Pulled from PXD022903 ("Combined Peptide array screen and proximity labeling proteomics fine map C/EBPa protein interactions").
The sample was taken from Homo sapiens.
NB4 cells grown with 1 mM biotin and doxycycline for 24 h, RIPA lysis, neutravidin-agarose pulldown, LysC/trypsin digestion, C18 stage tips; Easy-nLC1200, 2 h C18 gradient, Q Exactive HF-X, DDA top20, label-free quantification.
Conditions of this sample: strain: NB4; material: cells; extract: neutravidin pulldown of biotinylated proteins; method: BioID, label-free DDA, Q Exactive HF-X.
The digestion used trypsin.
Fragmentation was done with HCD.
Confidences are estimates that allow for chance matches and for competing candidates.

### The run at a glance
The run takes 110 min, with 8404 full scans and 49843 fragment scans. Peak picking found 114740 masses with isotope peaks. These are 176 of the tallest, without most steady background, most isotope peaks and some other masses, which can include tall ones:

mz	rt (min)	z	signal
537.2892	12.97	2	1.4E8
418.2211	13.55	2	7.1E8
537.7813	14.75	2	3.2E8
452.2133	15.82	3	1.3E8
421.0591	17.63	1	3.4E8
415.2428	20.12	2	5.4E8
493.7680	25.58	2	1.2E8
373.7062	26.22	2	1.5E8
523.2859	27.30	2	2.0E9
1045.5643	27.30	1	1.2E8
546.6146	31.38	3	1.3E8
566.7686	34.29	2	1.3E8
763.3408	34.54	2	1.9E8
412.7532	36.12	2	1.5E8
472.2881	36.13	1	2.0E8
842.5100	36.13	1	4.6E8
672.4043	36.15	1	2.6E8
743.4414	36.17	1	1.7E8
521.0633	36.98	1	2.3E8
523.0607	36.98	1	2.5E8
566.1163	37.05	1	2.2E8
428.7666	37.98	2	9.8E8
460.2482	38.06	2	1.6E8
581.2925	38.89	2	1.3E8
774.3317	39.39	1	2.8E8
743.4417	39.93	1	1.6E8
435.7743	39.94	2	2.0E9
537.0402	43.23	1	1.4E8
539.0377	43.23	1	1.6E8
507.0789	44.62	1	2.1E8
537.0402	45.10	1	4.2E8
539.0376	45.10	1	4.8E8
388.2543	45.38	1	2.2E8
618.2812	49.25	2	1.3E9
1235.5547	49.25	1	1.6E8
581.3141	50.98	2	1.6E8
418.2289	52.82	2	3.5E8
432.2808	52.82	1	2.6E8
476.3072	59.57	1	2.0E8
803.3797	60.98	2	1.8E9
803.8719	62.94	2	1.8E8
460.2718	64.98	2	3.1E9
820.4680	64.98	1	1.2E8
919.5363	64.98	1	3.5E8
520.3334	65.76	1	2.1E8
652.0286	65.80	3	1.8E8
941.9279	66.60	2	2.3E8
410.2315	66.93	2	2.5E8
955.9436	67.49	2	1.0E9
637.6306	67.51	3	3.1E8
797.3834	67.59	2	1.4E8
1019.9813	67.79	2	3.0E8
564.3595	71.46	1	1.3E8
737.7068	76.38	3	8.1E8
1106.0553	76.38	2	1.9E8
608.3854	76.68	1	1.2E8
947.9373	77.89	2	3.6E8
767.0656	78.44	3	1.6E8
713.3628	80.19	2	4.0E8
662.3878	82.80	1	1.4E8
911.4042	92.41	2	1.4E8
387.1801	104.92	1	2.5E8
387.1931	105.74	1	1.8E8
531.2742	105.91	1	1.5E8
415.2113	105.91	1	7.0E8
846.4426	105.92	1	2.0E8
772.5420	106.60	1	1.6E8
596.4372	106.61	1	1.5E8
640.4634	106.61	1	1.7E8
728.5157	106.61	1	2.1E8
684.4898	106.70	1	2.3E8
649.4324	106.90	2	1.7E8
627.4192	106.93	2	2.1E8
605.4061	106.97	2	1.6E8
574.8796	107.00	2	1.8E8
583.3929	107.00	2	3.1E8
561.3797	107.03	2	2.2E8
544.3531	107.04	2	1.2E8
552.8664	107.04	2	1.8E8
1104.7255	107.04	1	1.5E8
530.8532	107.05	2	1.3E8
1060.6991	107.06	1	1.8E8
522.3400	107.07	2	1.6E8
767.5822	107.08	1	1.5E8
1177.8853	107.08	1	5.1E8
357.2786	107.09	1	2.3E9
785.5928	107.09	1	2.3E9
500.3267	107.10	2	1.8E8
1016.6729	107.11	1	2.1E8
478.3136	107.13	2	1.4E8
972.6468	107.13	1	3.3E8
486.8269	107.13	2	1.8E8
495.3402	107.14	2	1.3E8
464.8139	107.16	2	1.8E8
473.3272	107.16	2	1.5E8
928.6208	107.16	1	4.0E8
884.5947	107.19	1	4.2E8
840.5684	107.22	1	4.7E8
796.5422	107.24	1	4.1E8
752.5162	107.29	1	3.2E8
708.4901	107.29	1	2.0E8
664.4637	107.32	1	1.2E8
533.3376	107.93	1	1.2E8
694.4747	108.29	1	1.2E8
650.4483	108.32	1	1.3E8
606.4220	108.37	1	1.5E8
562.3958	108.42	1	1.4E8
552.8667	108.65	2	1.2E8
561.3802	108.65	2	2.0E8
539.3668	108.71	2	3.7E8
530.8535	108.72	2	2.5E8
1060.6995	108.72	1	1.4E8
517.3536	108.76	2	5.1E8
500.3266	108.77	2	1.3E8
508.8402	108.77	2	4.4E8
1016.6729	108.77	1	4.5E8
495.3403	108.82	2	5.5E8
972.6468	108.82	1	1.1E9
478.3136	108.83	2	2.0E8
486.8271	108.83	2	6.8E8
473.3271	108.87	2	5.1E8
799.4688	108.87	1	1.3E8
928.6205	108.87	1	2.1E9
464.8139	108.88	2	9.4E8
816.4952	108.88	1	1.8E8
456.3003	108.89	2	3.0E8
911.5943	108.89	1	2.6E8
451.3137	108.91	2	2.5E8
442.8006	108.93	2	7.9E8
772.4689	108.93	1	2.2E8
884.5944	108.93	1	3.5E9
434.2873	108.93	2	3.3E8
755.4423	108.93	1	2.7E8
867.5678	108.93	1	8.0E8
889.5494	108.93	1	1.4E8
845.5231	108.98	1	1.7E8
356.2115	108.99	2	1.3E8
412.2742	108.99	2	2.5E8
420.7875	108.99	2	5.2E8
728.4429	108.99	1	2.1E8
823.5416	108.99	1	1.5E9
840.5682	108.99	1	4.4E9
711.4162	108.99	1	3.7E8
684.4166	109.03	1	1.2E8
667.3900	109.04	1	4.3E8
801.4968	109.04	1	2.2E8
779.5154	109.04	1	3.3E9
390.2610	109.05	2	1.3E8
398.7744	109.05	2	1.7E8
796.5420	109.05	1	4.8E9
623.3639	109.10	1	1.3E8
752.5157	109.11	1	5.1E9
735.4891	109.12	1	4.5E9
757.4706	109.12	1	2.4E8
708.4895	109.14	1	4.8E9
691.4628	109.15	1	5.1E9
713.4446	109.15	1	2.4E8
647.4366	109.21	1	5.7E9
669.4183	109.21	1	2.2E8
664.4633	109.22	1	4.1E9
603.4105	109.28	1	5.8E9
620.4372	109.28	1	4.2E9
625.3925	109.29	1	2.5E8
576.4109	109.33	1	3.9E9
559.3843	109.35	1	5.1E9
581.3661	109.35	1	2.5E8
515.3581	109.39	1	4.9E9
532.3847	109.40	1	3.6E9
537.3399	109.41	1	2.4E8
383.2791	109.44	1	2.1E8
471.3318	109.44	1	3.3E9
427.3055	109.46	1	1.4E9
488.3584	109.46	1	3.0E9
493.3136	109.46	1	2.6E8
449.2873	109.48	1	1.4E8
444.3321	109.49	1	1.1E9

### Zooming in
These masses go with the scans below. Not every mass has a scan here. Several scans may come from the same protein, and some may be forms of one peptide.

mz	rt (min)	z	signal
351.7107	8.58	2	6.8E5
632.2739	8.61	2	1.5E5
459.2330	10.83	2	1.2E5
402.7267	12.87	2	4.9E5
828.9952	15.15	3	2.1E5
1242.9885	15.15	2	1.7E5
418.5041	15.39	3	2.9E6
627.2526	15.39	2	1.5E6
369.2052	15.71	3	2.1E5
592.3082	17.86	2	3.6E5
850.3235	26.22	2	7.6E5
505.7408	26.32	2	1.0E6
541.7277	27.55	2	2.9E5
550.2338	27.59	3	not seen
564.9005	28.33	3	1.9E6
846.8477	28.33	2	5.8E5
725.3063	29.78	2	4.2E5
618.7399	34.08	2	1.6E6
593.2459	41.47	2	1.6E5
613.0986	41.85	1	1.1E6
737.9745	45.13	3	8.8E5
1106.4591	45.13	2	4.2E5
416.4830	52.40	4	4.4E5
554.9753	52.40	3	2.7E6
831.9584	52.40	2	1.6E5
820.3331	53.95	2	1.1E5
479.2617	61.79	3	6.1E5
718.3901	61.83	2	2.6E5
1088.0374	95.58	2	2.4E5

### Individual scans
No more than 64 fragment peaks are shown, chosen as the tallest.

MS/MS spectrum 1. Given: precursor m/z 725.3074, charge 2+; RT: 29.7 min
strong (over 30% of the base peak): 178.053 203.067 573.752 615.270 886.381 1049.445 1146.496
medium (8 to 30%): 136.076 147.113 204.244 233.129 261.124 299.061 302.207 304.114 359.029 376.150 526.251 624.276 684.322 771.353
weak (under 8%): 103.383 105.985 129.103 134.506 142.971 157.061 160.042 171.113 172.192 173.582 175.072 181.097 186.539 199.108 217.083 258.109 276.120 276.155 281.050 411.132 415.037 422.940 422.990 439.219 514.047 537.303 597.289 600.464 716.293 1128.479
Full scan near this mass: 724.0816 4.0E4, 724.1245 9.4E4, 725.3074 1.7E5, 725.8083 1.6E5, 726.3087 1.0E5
Peaks accounted for:
y1 +K 147.113
y2 +E 276.155
y3 +Y 439.219
y4 +S 526.251
y5 +A 597.289
y6 +S 684.322
y7 +S 771.353
y8 +D 886.381
y9 +Y 1049.445
y10 +P 1146.496
y10++ 573.752
y11++ +T 624.276
b2 +SD 203.067
b3 +T 304.114
y1-H2O 129.103
y10-H2O 1128.479
y11-H2O++ 615.270
a2 175.072
a3 276.120
int TP-CO 171.113
int TP-H2O 181.097
int TP 199.108
int DT 217.083
int PY-CO 233.129
int PY 261.124
int PYD 376.150
Y immonium 136.076
Likeliest peptide: SDTPYDSSASYEK - 99%
Source protein: DNA-binding protein Ikaros (IKZF1, Q13422)

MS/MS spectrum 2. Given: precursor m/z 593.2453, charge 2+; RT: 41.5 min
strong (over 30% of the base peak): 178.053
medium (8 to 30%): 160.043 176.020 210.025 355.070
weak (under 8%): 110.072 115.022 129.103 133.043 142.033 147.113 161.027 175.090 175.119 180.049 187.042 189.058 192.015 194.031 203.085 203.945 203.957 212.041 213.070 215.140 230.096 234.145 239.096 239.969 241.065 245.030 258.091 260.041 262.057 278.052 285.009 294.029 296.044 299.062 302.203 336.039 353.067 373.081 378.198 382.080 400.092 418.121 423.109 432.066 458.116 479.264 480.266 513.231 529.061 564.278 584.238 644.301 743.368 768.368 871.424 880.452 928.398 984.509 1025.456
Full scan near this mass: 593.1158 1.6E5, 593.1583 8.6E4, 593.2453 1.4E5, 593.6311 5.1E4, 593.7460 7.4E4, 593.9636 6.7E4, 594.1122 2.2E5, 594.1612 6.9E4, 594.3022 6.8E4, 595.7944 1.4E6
Peaks accounted for:
y1 +K 147.113
y2 +S 234.145
y4 +GS 378.198
y5 +W 564.278
y7 +GF 768.368
y8 +C[Carbamidomethyl] 928.398
y9 +P 1025.456
y9++ 513.231
b2 +C[Carbamidomethyl]P 258.091
b3 +C[Carbamidomethyl] 418.121
y1-H2O 129.103
a1 133.043
a2 230.096
p-H2O++ 584.238
Likeliest peptide: C[Carbamidomethyl]PC[Carbamidomethyl]GFWGSSK - 90%
Source protein: AN1-type zinc finger protein 3 (ZFAND3, Q9H8U3)

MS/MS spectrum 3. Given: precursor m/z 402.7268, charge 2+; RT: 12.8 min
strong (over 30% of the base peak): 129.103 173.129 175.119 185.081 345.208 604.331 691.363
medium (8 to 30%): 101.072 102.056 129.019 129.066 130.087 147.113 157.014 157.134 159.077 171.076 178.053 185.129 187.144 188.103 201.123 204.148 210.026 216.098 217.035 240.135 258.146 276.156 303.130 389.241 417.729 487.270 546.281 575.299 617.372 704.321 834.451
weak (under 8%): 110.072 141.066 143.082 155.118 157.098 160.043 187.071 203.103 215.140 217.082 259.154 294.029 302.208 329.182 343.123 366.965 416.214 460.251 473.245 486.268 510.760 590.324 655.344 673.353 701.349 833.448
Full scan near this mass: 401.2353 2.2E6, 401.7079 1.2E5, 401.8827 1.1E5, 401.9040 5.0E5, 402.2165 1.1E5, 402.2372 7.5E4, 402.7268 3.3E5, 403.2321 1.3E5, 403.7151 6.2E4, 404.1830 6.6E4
Peaks accounted for:
y1 +K 147.113
y2 +E 276.156
y3 +I 389.241
y4++ +Q 259.154
y5 +S 604.331
y6 +S 691.363
b2 +LS 201.123
b4 +SQ 416.214
y1-H2O 129.103
y1-NH3 130.087
y2-H2O 258.146
y6-H2O 673.353
a2 173.129
int SSQ 303.130
int SQI 329.182
Q immonium 101.072
E immonium 102.056
Likeliest peptide: LSSQIEK - 99%
Source protein: Nucleoprotein TPR (TPR, P12270)

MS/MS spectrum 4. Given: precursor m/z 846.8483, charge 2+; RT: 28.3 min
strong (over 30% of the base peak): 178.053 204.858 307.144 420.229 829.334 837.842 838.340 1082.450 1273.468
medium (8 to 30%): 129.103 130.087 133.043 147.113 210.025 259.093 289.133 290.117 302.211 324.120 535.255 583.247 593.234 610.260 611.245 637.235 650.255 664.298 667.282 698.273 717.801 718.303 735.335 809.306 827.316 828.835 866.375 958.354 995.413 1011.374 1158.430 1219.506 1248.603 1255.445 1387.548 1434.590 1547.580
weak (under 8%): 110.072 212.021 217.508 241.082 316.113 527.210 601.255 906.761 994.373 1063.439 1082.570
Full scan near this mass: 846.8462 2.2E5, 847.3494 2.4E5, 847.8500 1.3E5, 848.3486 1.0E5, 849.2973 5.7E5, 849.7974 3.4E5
Peaks accounted for:
y1 +K 147.113
y2 +C[Carbamidomethyl] 307.144
y3 +L 420.229
y4 +D 535.255
y5 +E 664.298
y6 +A 735.335
y7 +M 866.375
y8 +E 995.413
y9 +S 1082.450
y10 +H 1219.506
y10++ 610.260
y11++ +N 667.282
y12 +T 1434.590
y12++ 717.801
b2 +EE 259.093
b5 +TNH 611.245
b6 +S 698.273
b7 +E 827.316
b8 +M 958.354
b10 +AE 1158.430
b11 +D 1273.468
b11++ 637.235
y1-H2O 129.103
y1-NH3 130.087
y2-H2O 289.133
y2-NH3 290.117
y6-NH3 718.303
y10-H2O++ 601.255
b2-H2O 241.082
b5-H2O 593.234
b7-H2O 809.306
b9-H2O 1011.374
b11-H2O 1255.445
a5 583.247
p-H2O++ 837.842
p-NH3++ 838.340
int AED 316.113
H immonium 110.072
C(cam) immonium 133.043
Likeliest peptide: EETNHSEMAEDLC[Carbamidomethyl]K - 99%
Source protein: DNA-binding protein Ikaros (IKZF1, Q13422)

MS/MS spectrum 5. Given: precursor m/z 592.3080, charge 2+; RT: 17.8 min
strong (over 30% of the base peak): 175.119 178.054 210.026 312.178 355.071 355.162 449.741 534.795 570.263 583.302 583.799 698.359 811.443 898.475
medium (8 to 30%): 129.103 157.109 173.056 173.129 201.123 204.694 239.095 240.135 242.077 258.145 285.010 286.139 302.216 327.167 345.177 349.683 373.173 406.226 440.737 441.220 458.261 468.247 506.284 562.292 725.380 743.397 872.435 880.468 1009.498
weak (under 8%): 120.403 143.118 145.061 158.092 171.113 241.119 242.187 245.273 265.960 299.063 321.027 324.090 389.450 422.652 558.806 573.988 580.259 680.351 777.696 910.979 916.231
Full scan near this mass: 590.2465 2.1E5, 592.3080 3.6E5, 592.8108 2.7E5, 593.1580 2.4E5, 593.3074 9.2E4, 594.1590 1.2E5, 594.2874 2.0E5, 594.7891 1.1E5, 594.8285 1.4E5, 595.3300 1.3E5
Peaks accounted for:
y1 +R 175.119
y2 +H 312.178
y3 +E 441.220
y4 +E 570.263
y5 +K 698.359
y5++ 349.683
y6 +L 811.443
y6++ 406.226
y7 +S 898.475
y7++ 449.741
y8++ +L 506.284
y9++ +G 534.795
b2 +N[Deamidated]G 173.056
b3 +L 286.139
b4 +S 373.173
b7 +LKE 743.397
b8 +E 872.435
b9 +H 1009.498
y1-H2O 157.109
y1-NH3 158.092
y5-H2O 680.351
y7-H2O 880.468
y7-H2O++ 440.737
b4-H2O 355.162
b5-H2O 468.247
b7-H2O 725.380
a2 145.061
a3 258.145
a4 345.177
p-H2O++ 583.302
p-NH3++ 583.799
int GL-CO 143.118
int GL 171.113
int LS-CO 173.129
int LS 201.123
int LK 242.187
int SLKE 458.261
Likeliest peptide: N[Deamidated]GLSLKEEHR - 99%
Source protein: DNA-binding protein Ikaros (IKZF1, Q13422)

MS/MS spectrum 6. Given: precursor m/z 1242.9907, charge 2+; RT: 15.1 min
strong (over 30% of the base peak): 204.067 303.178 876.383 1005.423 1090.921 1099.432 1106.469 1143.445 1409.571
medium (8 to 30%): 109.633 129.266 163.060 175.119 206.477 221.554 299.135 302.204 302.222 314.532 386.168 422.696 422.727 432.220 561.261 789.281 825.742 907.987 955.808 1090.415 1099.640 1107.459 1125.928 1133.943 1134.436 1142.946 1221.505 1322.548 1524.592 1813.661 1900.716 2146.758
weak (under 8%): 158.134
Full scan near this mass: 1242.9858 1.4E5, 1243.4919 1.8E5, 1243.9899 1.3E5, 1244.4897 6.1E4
Peaks accounted for:
y1 +R 175.119
y2 +Q 303.178
y3 +E 432.220
y4 +E 561.261
y7 +SNN 876.383
y8 +E 1005.423
y9 +T 1106.469
y10 +D 1221.505
y11 +T 1322.548
y12 +S 1409.571
y13 +D 1524.592
y19++ 1099.432
y20++ +S 1142.946
y19-H2O++ 1090.415
y19-NH3++ 1090.921
y20-H2O++ 1133.943
y20-NH3++ 1134.436
int PSN 299.135
int SPSN 386.168
y20++ 13C 1143.445
Likeliest peptide: EASPSNSC[Carbamidomethyl]QDSTDTESNNEEQR - 99%
Source protein: DNA-binding protein Ikaros (IKZF1, Q13422)

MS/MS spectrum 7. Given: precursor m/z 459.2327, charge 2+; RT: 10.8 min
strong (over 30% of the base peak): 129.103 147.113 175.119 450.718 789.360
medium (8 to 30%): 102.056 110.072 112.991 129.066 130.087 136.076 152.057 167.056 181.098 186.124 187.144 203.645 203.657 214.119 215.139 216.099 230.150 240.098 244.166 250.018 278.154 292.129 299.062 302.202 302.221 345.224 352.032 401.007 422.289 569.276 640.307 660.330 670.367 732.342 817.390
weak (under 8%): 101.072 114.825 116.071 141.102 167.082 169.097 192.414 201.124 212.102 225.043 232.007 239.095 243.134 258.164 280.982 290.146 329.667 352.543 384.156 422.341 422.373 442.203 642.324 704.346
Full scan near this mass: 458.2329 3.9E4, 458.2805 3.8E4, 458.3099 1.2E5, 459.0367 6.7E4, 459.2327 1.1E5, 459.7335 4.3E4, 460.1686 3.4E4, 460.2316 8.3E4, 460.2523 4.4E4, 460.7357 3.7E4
Peaks accounted for:
y1 +K 147.113
y2 +M 278.154
y4 +YQ 569.276
y5 +Y 732.342
y6 +G 789.360
b2 +KG 186.124
b5 +YYQ 640.307
y1-H2O 129.103
y1-NH3 130.087
b2-NH3 169.097
p-NH3++ 450.718
int GYY 384.156
Q immonium 101.072
Y immonium 136.076
Likeliest peptide: KGYYQMK - 99%
Source protein: Tyrosine-protein kinase SYK (SYK, P43405)

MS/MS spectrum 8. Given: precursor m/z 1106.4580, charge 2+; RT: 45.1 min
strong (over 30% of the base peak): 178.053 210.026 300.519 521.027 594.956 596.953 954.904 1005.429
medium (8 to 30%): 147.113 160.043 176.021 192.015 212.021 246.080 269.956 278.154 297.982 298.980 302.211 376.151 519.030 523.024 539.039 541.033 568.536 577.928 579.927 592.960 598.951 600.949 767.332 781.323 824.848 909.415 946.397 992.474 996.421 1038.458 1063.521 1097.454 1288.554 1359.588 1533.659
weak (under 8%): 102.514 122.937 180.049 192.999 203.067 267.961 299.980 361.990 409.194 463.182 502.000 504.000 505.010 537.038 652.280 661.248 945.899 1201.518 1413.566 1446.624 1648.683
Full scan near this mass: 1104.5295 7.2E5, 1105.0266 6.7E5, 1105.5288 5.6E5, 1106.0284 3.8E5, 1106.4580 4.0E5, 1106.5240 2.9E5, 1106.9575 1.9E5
Against scan 1, this peptide measures about 762.30 Da heavier. Shared peaks include that scan's b2 and y1. Moved by the same mass: scan 1's y2 to 1038.458 (y8 here), y3 to 1201.518 (y9 here), y4 to 1288.554 (y10 here), y5 to 1359.588 (y11 here), y6 to 1446.624 (y12 here).
Peaks accounted for:
y1 +K 147.113
y2 +M 278.154
y3 +M 409.194
y5 +NE 652.280
y6 +E 781.323
y7 +K 909.415
y8 +E 1038.458
y9 +Y 1201.518
y10 +S 1288.554
y11 +A 1359.588
y12 +S 1446.624
y13 +S 1533.659
y13++ 767.332
y14 +D 1648.683
y14++ 824.848
y16++ +PY 954.904
y17++ +T 1005.429
b2 +SD 203.067
y16-H2O++ 945.899
y16-NH3++ 946.397
y17-H2O++ 996.421
b6-H2O 661.248
p-H2O++ 1097.454
int PYD 376.151
int PYDS 463.182
Likeliest peptide: SDTPYDSSASYEKENEMMK - 99%
Source protein: DNA-binding protein Ikaros (IKZF1, Q13422)

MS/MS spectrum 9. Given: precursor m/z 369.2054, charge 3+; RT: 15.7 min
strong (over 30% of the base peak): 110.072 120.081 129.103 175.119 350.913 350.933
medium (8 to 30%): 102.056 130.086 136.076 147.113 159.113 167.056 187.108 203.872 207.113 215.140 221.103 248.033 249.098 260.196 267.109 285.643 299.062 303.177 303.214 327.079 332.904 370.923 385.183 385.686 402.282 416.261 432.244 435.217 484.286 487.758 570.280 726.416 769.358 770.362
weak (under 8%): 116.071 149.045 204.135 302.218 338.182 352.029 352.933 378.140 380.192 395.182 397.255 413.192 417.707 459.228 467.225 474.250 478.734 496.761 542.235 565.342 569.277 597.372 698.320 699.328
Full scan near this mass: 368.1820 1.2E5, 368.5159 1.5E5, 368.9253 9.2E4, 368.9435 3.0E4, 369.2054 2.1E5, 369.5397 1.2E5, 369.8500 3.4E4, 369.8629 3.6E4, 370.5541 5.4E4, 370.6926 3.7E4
Peaks accounted for:
y1 +K 147.113
y2 +L 260.196
y3 +H 397.255
y4 +S 484.286
y5 +I 597.372
y6 +E 726.416
y7++ +H 432.244
y8++ +E 496.761
b3 +LEH 380.192
y1-H2O 129.103
y1-NH3 130.086
y8-H2O++ 487.758
a2 215.140
E immonium 102.056
H immonium 110.072
Likeliest peptide: LEHEISHLK - 99%
Source protein: Nucleoprotein TPR (TPR, P12270)

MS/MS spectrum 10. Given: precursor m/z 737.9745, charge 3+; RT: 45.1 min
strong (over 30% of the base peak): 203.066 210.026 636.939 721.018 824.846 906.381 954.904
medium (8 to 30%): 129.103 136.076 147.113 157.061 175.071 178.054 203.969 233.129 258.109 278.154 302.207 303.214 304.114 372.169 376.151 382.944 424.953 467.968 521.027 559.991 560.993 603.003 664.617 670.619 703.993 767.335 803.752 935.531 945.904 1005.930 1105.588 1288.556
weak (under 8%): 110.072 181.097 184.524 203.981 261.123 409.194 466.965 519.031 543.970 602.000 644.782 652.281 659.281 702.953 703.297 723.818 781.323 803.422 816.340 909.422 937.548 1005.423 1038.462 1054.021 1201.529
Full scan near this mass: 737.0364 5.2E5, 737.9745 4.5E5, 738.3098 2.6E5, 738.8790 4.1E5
The same neutral mass as scan 8, at another charge and at about the same time. The peaks in common include that scan's y7, y8, y9, y10, y13++, y14++, y16++ and y17++.
Peaks accounted for:
y1 +K 147.113
y2 +M 278.154
y3 +M 409.194
y5 +NE 652.281
y6 +E 781.323
y7 +K 909.422
y8 +E 1038.462
y9 +Y 1201.529
y10 +S 1288.556
y10++ 644.782
y12++ +SA 723.818
y13++ +S 767.335
y14++ +D 824.846
y15++ +Y 906.381
y16++ +P 954.904
y16+++ 636.939
y17++ +T 1005.423
y17+++ 670.619
b2 +SD 203.066
b3 +T 304.114
y1-H2O 129.103
y14-NH3++ 816.340
y16-H2O++ 945.904
a2 175.071
int PY-CO 233.129
int PY 261.123
int PYD 376.151
Y immonium 136.076
y17++ 13C 1005.930
Likeliest peptide: SDTPYDSSASYEKENEMMK - 99%
Source protein: DNA-binding protein Ikaros (IKZF1, Q13422)

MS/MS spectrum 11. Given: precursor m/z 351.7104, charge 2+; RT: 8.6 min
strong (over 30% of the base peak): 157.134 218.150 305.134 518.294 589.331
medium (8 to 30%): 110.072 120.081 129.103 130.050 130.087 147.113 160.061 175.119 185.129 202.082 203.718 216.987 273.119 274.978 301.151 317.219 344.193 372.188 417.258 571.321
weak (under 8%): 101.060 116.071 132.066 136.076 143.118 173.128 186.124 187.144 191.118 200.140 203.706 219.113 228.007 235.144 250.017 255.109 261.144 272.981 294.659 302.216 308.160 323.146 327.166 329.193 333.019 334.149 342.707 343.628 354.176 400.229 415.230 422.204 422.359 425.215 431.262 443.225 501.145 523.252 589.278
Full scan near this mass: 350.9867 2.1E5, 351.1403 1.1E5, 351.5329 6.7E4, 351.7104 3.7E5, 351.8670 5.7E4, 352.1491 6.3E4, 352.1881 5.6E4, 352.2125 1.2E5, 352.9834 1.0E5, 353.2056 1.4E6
Peaks accounted for:
y1 +K 147.113
y2 +A 218.150
y3 +V 317.219
y4 +N 431.262
y5 +S 518.294
y6 +A 589.331
b2 +LA 185.129
y1-H2O 129.103
y1-NH3 130.087
y2-H2O 200.140
y6-H2O 571.321
a2 157.134
p-H2O++ 342.707
int SN 202.082
int ASN-H2O 255.109
int ASN 273.119
int SNV 301.151
int ASNV 372.188
Likeliest peptide: LASNVAK - 99%
Source protein: DNA-binding protein Ikaros (IKZF1, Q13422) (or a close relative)

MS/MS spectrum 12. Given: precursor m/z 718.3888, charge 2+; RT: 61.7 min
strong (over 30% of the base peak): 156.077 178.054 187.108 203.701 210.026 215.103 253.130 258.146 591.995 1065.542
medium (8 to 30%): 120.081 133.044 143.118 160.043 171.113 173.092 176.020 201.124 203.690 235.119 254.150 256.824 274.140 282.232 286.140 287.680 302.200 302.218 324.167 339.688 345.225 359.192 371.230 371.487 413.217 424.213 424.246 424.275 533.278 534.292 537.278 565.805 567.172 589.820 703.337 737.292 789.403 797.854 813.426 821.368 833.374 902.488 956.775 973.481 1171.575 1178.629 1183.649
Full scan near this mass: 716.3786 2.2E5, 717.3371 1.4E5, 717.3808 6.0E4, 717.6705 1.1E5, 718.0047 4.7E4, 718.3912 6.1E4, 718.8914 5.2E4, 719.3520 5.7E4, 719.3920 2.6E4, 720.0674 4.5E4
Peaks accounted for:
y1 +H 156.077
y2 +P 253.130
y3 +A 324.167
y7 789.403
y8 +L 902.488
y9 +Y 1065.542
y9++ 533.278
y10 +I 1178.629
y10++ 589.820
b3 +SGL 258.146
b4 +I 371.230
b5 +Y 534.292
b11 1183.649
y2-H2O 235.119
Likeliest peptide: SGLIYLTNHIAPH - 99%
Source protein: DNA-binding protein Ikaros (IKZF1, Q13422)

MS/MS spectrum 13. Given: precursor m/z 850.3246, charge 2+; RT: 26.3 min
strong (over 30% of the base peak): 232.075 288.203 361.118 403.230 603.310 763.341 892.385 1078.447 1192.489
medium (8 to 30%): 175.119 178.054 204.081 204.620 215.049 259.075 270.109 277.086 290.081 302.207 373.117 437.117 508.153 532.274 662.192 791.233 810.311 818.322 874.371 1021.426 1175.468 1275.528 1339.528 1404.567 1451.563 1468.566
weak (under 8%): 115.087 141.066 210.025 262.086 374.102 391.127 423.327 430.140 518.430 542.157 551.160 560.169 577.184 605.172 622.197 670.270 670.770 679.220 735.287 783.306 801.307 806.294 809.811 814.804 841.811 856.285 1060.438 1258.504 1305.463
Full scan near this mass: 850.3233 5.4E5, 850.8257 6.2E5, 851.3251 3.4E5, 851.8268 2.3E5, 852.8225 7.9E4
Peaks accounted for:
y1 +R 175.119
y2 +L 288.203
y3 +D 403.230
y4 +E 532.274
y5 +A 603.310
y6 +C[Carbamidomethyl] 763.341
y7 +E 892.385
y8 +E 1021.426
y9 +G 1078.447
y10 +N 1192.489
y11 +M[Oxidation] 1339.528
y11++ 670.270
y12 +E 1468.566
y13++ +C[Carbamidomethyl] 814.804
b2 +AC[Carbamidomethyl] 232.075
b3 +E 361.118
b4 +M[Oxidation] 508.153
b5 +N 622.197
b6 +G 679.220
y7-H2O 874.371
y9-H2O 1060.438
y10-NH3 1175.468
y11-CH4SO 1275.528
y12-CH4SO 1404.567
y13-NH3++ 806.294
b5-NH3 605.172
b6-NH3 662.192
b7-NH3 791.233
a2 204.081
p-CH4SO++ 818.322
p-NH3++ 841.811
int EM[Oxidation]-H2O 259.075
int M[Oxidation]N 262.086
int EM[Oxidation] 277.086
int C[Carbamidomethyl]E 290.081
int EM[Oxidation]N-H2O 373.117
int EM[Oxidation]N 391.127
int C[Carbamidomethyl]EM[Oxidation] 437.117
int C[Carbamidomethyl]EM[Oxidation]N 551.160
y11++ 13C 670.770
Likeliest peptide: AC[Carbamidomethyl]EM[Oxidation]NGEEC[Carbamidomethyl]AEDLR - 99%
Source protein: DNA-binding protein Ikaros (IKZF1, Q13422)

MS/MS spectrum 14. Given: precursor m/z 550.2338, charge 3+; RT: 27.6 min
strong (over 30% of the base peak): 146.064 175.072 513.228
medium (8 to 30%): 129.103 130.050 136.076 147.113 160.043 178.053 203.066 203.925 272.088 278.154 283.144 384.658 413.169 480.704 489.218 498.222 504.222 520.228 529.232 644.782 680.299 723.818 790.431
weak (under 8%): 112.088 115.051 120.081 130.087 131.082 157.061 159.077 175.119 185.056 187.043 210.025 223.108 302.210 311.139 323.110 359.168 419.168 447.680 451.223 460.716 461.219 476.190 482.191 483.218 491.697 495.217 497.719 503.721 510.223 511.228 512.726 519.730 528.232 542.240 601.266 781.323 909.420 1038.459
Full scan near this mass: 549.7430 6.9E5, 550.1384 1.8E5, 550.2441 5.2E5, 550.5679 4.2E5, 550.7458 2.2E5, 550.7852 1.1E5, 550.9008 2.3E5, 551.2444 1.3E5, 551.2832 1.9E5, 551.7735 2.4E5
Relative to scan 8, this peptide measures about 563.22 Da lighter. Shared peaks include scan 8's y1, y2, y6, y7 and y8. Shifted by that mass, divided by the ion's charge: scan 8's y17++ to 723.818 (y12++ here).
Peaks accounted for:
y1 +K 147.113
y2 +M 278.154
y6 781.323
y7 +K 909.420
y8 +E 1038.459
y8++ 519.730
y9++ +Y 601.266
y10++ +S 644.782
y11++ +A 680.299
y12++ +S 723.818
b2 +DS 203.066
y1-H2O 129.103
y1-NH3 130.087
y4-H2O 520.228
b2-H2O 185.056
b3-H2O 272.088
a2 175.072
Y immonium 136.076
Likeliest peptide: DSSASYEKENEMMK - 99%
Source protein: DNA-binding protein Ikaros (IKZF1, Q13422)

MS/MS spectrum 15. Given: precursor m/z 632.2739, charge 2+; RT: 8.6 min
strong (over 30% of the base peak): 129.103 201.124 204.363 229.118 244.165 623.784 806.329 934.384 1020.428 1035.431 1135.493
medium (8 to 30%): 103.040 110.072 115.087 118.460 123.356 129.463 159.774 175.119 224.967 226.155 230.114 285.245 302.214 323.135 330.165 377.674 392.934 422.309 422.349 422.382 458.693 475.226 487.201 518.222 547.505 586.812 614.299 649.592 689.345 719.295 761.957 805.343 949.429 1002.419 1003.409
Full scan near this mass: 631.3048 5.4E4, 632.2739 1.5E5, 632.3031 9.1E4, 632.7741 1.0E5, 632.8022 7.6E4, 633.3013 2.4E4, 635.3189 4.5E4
Peaks accounted for:
y1 +R 175.119
y4 +ENG 475.226
y6 +DE 719.295
y7 +S 806.329
y8 +Q 934.384
y9 +T 1035.431
y9++ 518.222
b2 +VE 229.118
b3 +T 330.165
y8-H2O++ 458.693
a2 201.124
Likeliest peptide: VETQSDEENGR - 90%
Source protein: DNA-binding protein Ikaros (IKZF1, Q13422)

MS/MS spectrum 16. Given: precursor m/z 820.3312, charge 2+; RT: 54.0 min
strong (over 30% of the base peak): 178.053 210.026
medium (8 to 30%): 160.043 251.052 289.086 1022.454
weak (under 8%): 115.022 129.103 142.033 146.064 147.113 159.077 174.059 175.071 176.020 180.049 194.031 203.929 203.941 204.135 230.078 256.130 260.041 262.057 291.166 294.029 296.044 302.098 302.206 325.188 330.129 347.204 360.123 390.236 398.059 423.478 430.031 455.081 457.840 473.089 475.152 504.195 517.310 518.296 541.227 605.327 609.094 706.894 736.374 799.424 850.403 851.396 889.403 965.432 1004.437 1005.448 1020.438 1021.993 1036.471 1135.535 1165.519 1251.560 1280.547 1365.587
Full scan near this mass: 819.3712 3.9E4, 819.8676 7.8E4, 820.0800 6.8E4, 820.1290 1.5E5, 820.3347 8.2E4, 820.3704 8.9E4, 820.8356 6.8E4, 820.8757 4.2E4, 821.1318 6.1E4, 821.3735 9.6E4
Peaks accounted for:
y1 +K 147.113
y2 +G 204.135
y3 +S 291.166
y4 +V 390.236
y5 +Q 518.296
y6 +S 605.327
y7 +M 736.374
y8 +D 851.396
y10 +GQ 1036.471
y11 +E 1165.519
y12 +D 1280.547
b1 +[Acetyl]-M 174.059
b2 +D 289.086
b3 +A 360.123
b4 +D 475.152
y1-H2O 129.103
a1 146.064
Likeliest peptide: [Acetyl]-MDADEGQDMSQVSGK - 90%
Source protein: DNA-binding protein Ikaros (IKZF1, Q13422)

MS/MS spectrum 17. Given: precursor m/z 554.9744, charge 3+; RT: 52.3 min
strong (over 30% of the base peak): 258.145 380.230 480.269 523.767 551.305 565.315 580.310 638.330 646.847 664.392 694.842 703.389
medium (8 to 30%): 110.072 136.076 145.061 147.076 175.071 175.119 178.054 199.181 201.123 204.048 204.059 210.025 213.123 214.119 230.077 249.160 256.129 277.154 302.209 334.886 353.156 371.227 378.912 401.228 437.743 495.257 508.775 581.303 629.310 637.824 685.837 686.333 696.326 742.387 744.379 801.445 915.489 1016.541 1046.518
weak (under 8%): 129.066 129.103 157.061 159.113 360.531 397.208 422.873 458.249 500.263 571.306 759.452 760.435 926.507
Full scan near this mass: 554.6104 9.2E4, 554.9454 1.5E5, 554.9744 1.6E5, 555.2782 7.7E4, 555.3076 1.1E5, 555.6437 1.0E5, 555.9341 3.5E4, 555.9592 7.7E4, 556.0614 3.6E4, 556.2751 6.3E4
Relative to scan 12, this peptide measures about 227.14 Da heavier. Shared peaks include that scan's b3 and b4. Moved by the same mass, divided by the ion's charge: that scan's y2 to 480.269 (y4 here), y3 to 551.305 (y5 here), y7 to 1016.541 (y9 here), y9++ to 646.847 (y11++ here), y10++ to 703.389 (y12++ here).
Peaks accounted for:
y1 +R 175.119
y4 +PHA 480.269
y5 +A 551.305
y6 +I 664.392
y7 +H 801.445
y7++ 401.228
y8 +N 915.489
y8++ 458.249
y9 +T 1016.541
y9++ 508.775
y10++ +L 565.315
y11++ +Y 646.847
y12++ +I 703.389
b2 +SG 145.061
b3 +L 258.145
b4 +I 371.227
b9++ 500.263
y11-NH3++ 638.330
int IY-CO 249.160
int IY 277.154
int TNH 353.156
H immonium 110.072
Y immonium 136.076
Likeliest peptide: SGLIYLTNHIAPHAR - 99%
Source protein: DNA-binding protein Ikaros (IKZF1, Q13422)

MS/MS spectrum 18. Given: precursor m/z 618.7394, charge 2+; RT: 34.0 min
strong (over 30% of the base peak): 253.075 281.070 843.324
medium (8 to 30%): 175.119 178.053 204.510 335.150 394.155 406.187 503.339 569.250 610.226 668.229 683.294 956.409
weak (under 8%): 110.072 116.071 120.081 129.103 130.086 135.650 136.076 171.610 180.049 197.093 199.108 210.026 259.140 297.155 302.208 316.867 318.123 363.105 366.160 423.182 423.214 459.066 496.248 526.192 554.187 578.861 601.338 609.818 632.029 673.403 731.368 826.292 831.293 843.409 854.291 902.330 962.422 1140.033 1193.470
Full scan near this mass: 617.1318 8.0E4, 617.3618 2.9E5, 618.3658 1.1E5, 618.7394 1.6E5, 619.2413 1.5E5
Peaks accounted for:
y1 +R 175.119
y2 +C[Carbamidomethyl] 335.150
y3 +A 406.187
y4 +Y 569.250
y5 +N 683.294
y6 +C[Carbamidomethyl] 843.324
y7 +L 956.409
b2 +C[Pyro-carbamidomethyl]H 281.070
b3 +L 394.155
b4 +C[Carbamidomethyl] 554.187
b5 +N 668.229
b6 +Y 831.293
b7 +A 902.330
y2-NH3 318.123
y6-NH3 826.292
a2 253.075
a3 366.160
a4 526.192
p-NH3++ 610.226
H immonium 110.072
Y immonium 136.076
Likeliest peptide: C[Pyro-carbamidomethyl]HLC[Carbamidomethyl]NYAC[Carbamidomethyl]R - 75%; else none of these - 25%
Source protein: DNA-binding protein Ikaros (IKZF1, Q13422), if the peptide is right

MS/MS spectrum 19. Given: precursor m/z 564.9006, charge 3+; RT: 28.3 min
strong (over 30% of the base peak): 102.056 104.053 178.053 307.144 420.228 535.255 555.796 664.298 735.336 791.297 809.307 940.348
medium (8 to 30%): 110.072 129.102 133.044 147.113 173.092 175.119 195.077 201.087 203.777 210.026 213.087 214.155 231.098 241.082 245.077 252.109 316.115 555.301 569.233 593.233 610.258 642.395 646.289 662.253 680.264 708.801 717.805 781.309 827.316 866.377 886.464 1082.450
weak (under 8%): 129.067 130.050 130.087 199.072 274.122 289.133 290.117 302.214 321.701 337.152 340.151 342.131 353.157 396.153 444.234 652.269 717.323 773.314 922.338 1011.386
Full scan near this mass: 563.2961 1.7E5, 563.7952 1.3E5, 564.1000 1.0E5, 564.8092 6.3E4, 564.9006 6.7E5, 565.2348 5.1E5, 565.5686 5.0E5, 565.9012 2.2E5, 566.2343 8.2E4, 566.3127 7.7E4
Same neutral mass as scan 4, in a different charge state and at about the same time. The peaks in common include scan 4's y3, y4, y5, y6, y7, y9, y10++ and y12++.
Peaks accounted for:
y1 +K 147.113
y2 +C[Carbamidomethyl] 307.144
y3 +L 420.228
y4 +D 535.255
y5 +E 664.298
y6 +A 735.336
y7 +M 866.377
y9 +SE 1082.450
y10++ +H 610.258
y12++ +TN 717.805
b7 827.316
y1-H2O 129.102
y1-NH3 130.087
y2-H2O 289.133
y2-NH3 290.117
y5-H2O 646.289
y6-H2O 717.323
y12-H2O++ 708.801
y13-H2O++ 773.314
b2-H2O 241.082
b3-H2O 342.131
b5-H2O 593.233
b6-H2O 680.264
b7-H2O 809.307
b8-H2O 940.348
b9-H2O 1011.386
a1 102.056
a2 231.098
int AE-CO 173.092
int AE 201.087
int ED 245.077
int NH 252.109
int LC[Carbamidomethyl] 274.122
int AED 316.115
int TNH 353.157
M immonium 104.053
H immonium 110.072
C(cam) immonium 133.044
Likeliest peptide: EETNHSEMAEDLC[Carbamidomethyl]K - 99%
Source protein: DNA-binding protein Ikaros (IKZF1, Q13422)

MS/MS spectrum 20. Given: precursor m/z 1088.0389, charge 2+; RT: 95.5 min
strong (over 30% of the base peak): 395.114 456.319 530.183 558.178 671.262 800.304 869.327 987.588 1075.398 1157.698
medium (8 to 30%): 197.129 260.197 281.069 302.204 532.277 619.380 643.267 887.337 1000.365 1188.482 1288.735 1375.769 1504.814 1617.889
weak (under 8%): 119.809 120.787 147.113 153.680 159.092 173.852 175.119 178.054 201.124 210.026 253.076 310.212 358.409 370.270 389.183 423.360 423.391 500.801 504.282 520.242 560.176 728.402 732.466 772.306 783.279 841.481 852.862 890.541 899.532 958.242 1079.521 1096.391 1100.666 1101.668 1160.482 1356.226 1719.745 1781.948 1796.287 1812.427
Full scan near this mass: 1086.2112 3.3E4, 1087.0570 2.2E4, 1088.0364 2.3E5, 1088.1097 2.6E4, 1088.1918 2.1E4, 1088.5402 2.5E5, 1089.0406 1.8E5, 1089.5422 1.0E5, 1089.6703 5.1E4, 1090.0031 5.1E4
Peaks accounted for:
y1 +K 147.113
y2 +I 260.197
y4 +PV 456.319
y5 +Y 619.380
y6 +L 732.466
y8 +GT 890.541
y9 +P 987.588
y10 +L 1100.666
y11 +G 1157.698
y12 +M 1288.735
y13 +S 1375.769
y14 +E 1504.814
y15 +L 1617.889
b2 +C[Pyro-carbamidomethyl]H 281.069
b3 +N 395.114
b4 +Y 558.178
b5 +L 671.262
b6 +E 800.304
b7 +S 887.337
b9 +MG 1075.398
b10 +L 1188.482
b11++ +P 643.267
b15 1719.745
b6-NH3 783.279
b7-H2O 869.327
b8-H2O 1000.365
a2 253.076
a4 530.183
a6 772.306
a10 1160.482
p-NH3++ 1079.521
int PV 197.129
int PVI 310.212
int SMGL 389.183
int NYLE 520.242
int PGTLY 532.277
y10 13C 1101.668
Likeliest peptide: C[Pyro-carbamidomethyl]HNYLESMGLPGTLYPVIK - 75%; else none of these - 25%
Source protein: DNA-binding protein Ikaros (IKZF1, Q13422), if the peptide is right

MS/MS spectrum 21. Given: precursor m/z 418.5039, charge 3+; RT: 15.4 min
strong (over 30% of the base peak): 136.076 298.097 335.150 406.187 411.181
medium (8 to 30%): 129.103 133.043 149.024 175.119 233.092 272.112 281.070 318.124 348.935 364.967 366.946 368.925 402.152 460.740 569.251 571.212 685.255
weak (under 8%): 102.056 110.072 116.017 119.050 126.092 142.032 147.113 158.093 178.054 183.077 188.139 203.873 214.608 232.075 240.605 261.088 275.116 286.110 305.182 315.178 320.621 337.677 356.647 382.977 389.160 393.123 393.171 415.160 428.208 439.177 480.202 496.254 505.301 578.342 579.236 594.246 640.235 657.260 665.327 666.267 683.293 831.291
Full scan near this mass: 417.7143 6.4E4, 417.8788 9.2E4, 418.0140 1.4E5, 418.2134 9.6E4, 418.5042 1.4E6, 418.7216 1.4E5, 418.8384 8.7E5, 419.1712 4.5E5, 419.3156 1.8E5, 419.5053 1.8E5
Peaks accounted for:
y1 +R 175.119
y2 +C[Carbamidomethyl] 335.150
y3 +A 406.187
y4 +Y 569.251
y5 +N 683.293
b2 +C[Carbamidomethyl]H 298.097
b3 +L 411.181
b4 +C[Carbamidomethyl] 571.212
b4++ 286.110
b5 +N 685.255
y1-NH3 158.093
y2-NH3 318.124
y3-NH3 389.160
y5-NH3 666.267
b3-H2O 393.171
b6-NH3 831.291
a1 133.043
a5 657.260
int AC[Carbamidomethyl] 232.075
H immonium 110.072
Y immonium 136.076
Likeliest peptide: C[Carbamidomethyl]HLC[Carbamidomethyl]NYAC[Carbamidomethyl]R - 99%
Source protein: DNA-binding protein Ikaros (IKZF1, Q13422)

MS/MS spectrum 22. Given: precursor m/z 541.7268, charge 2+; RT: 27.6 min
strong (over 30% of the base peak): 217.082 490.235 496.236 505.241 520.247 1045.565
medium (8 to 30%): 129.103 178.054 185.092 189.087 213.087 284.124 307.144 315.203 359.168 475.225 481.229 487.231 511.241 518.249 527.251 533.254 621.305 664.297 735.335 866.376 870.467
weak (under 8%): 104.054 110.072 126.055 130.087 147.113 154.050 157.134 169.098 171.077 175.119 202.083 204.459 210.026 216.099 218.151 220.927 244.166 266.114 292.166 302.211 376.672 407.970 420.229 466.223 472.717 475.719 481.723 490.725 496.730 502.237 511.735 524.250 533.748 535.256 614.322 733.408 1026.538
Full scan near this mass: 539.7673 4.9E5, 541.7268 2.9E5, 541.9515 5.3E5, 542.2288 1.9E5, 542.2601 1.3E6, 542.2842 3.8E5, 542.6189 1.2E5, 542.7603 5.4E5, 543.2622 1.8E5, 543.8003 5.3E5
Relative to scan 19, this peptide measures about 610.24 Da lighter. The peaks in common include that scan's y1, y2, y3, y4, y5, y6 and y7. Shifted by that mass: scan 19's b7 to 217.082 (b2 here).
Peaks accounted for:
y1 +K 147.113
y2 +C[Carbamidomethyl] 307.144
y3 +L 420.229
y4 +D 535.256
y5 +E 664.297
y6 +A 735.335
y7 +M 866.376
b2 +SE 217.082
y1-H2O 129.103
y1-NH3 130.087
y6-H2O++ 359.168
a2 189.087
M immonium 104.054
Likeliest peptide: SEMAEDLC[Carbamidomethyl]K - 99%
Source protein: DNA-binding protein Ikaros (IKZF1, Q13422)

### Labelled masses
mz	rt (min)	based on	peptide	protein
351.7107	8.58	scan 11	LASNVAK	IKZF1 (or a close relative)
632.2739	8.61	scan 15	VETQSDEENGR	IKZF1
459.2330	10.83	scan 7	KGYYQMK	SYK
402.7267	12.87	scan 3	LSSQIEK	TPR
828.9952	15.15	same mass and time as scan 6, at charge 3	EASPSNSC[Carbamidomethyl]QDSTDTESNNEEQR	IKZF1
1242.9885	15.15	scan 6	EASPSNSC[Carbamidomethyl]QDSTDTESNNEEQR	IKZF1
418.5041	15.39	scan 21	C[Carbamidomethyl]HLC[Carbamidomethyl]NYAC[Carbamidomethyl]R	IKZF1
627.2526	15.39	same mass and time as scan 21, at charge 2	C[Carbamidomethyl]HLC[Carbamidomethyl]NYAC[Carbamidomethyl]R	IKZF1
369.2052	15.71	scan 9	LEHEISHLK	TPR
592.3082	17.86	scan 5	N[Deamidated]GLSLKEEHR	IKZF1
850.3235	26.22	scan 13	AC[Carbamidomethyl]EM[Oxidation]NGEEC[Carbamidomethyl]AEDLR	IKZF1
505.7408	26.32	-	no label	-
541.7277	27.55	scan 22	SEMAEDLC[Carbamidomethyl]K	IKZF1
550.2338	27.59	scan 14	DSSASYEKENEMMK	IKZF1
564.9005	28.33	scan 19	EETNHSEMAEDLC[Carbamidomethyl]K	IKZF1
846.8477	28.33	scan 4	EETNHSEMAEDLC[Carbamidomethyl]K	IKZF1
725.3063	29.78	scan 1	SDTPYDSSASYEK	IKZF1
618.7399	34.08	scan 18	C[Pyro-carbamidomethyl]HLC[Carbamidomethyl]NYAC[Carbamidomethyl]R (uncertain)	IKZF1, if the peptide is right
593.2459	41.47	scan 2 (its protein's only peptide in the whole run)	C[Carbamidomethyl]PC[Carbamidomethyl]GFWGSSK	ZFAND3 (rests on one peptide)
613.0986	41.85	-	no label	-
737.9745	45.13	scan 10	SDTPYDSSASYEKENEMMK	IKZF1
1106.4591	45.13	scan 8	SDTPYDSSASYEKENEMMK	IKZF1
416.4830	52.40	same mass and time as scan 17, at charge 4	SGLIYLTNHIAPHAR	IKZF1
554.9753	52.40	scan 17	SGLIYLTNHIAPHAR	IKZF1
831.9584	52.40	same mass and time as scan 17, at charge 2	SGLIYLTNHIAPHAR	IKZF1
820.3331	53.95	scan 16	[Acetyl]-MDADEGQDMSQVSGK	IKZF1
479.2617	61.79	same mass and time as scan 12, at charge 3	SGLIYLTNHIAPH	IKZF1
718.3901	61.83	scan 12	SGLIYLTNHIAPH	IKZF1
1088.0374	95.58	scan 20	C[Pyro-carbamidomethyl]HNYLESMGLPGTLYPVIK (uncertain)	IKZF1, if the peptide is right

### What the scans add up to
- Scans 1, 4, 5, 6, 8, 10, 11, 12, 13, 14, 15, 16, 17, 19, 21 and 22: 14 peptides of DNA-binding protein Ikaros (IKZF1, Q13422). These scans cover residues 1-15, 59-83, 175-183, 242-255, 267-273, 289-307 and 387-433 of its 519 residues. 1 of the peptides could also come from a close relative. Scans 18 and 20 may belong here too.
- Scans 3 and 9: 2 peptides of Nucleoprotein TPR (TPR, P12270). These scans cover residues 837-852 of its 2363 residues.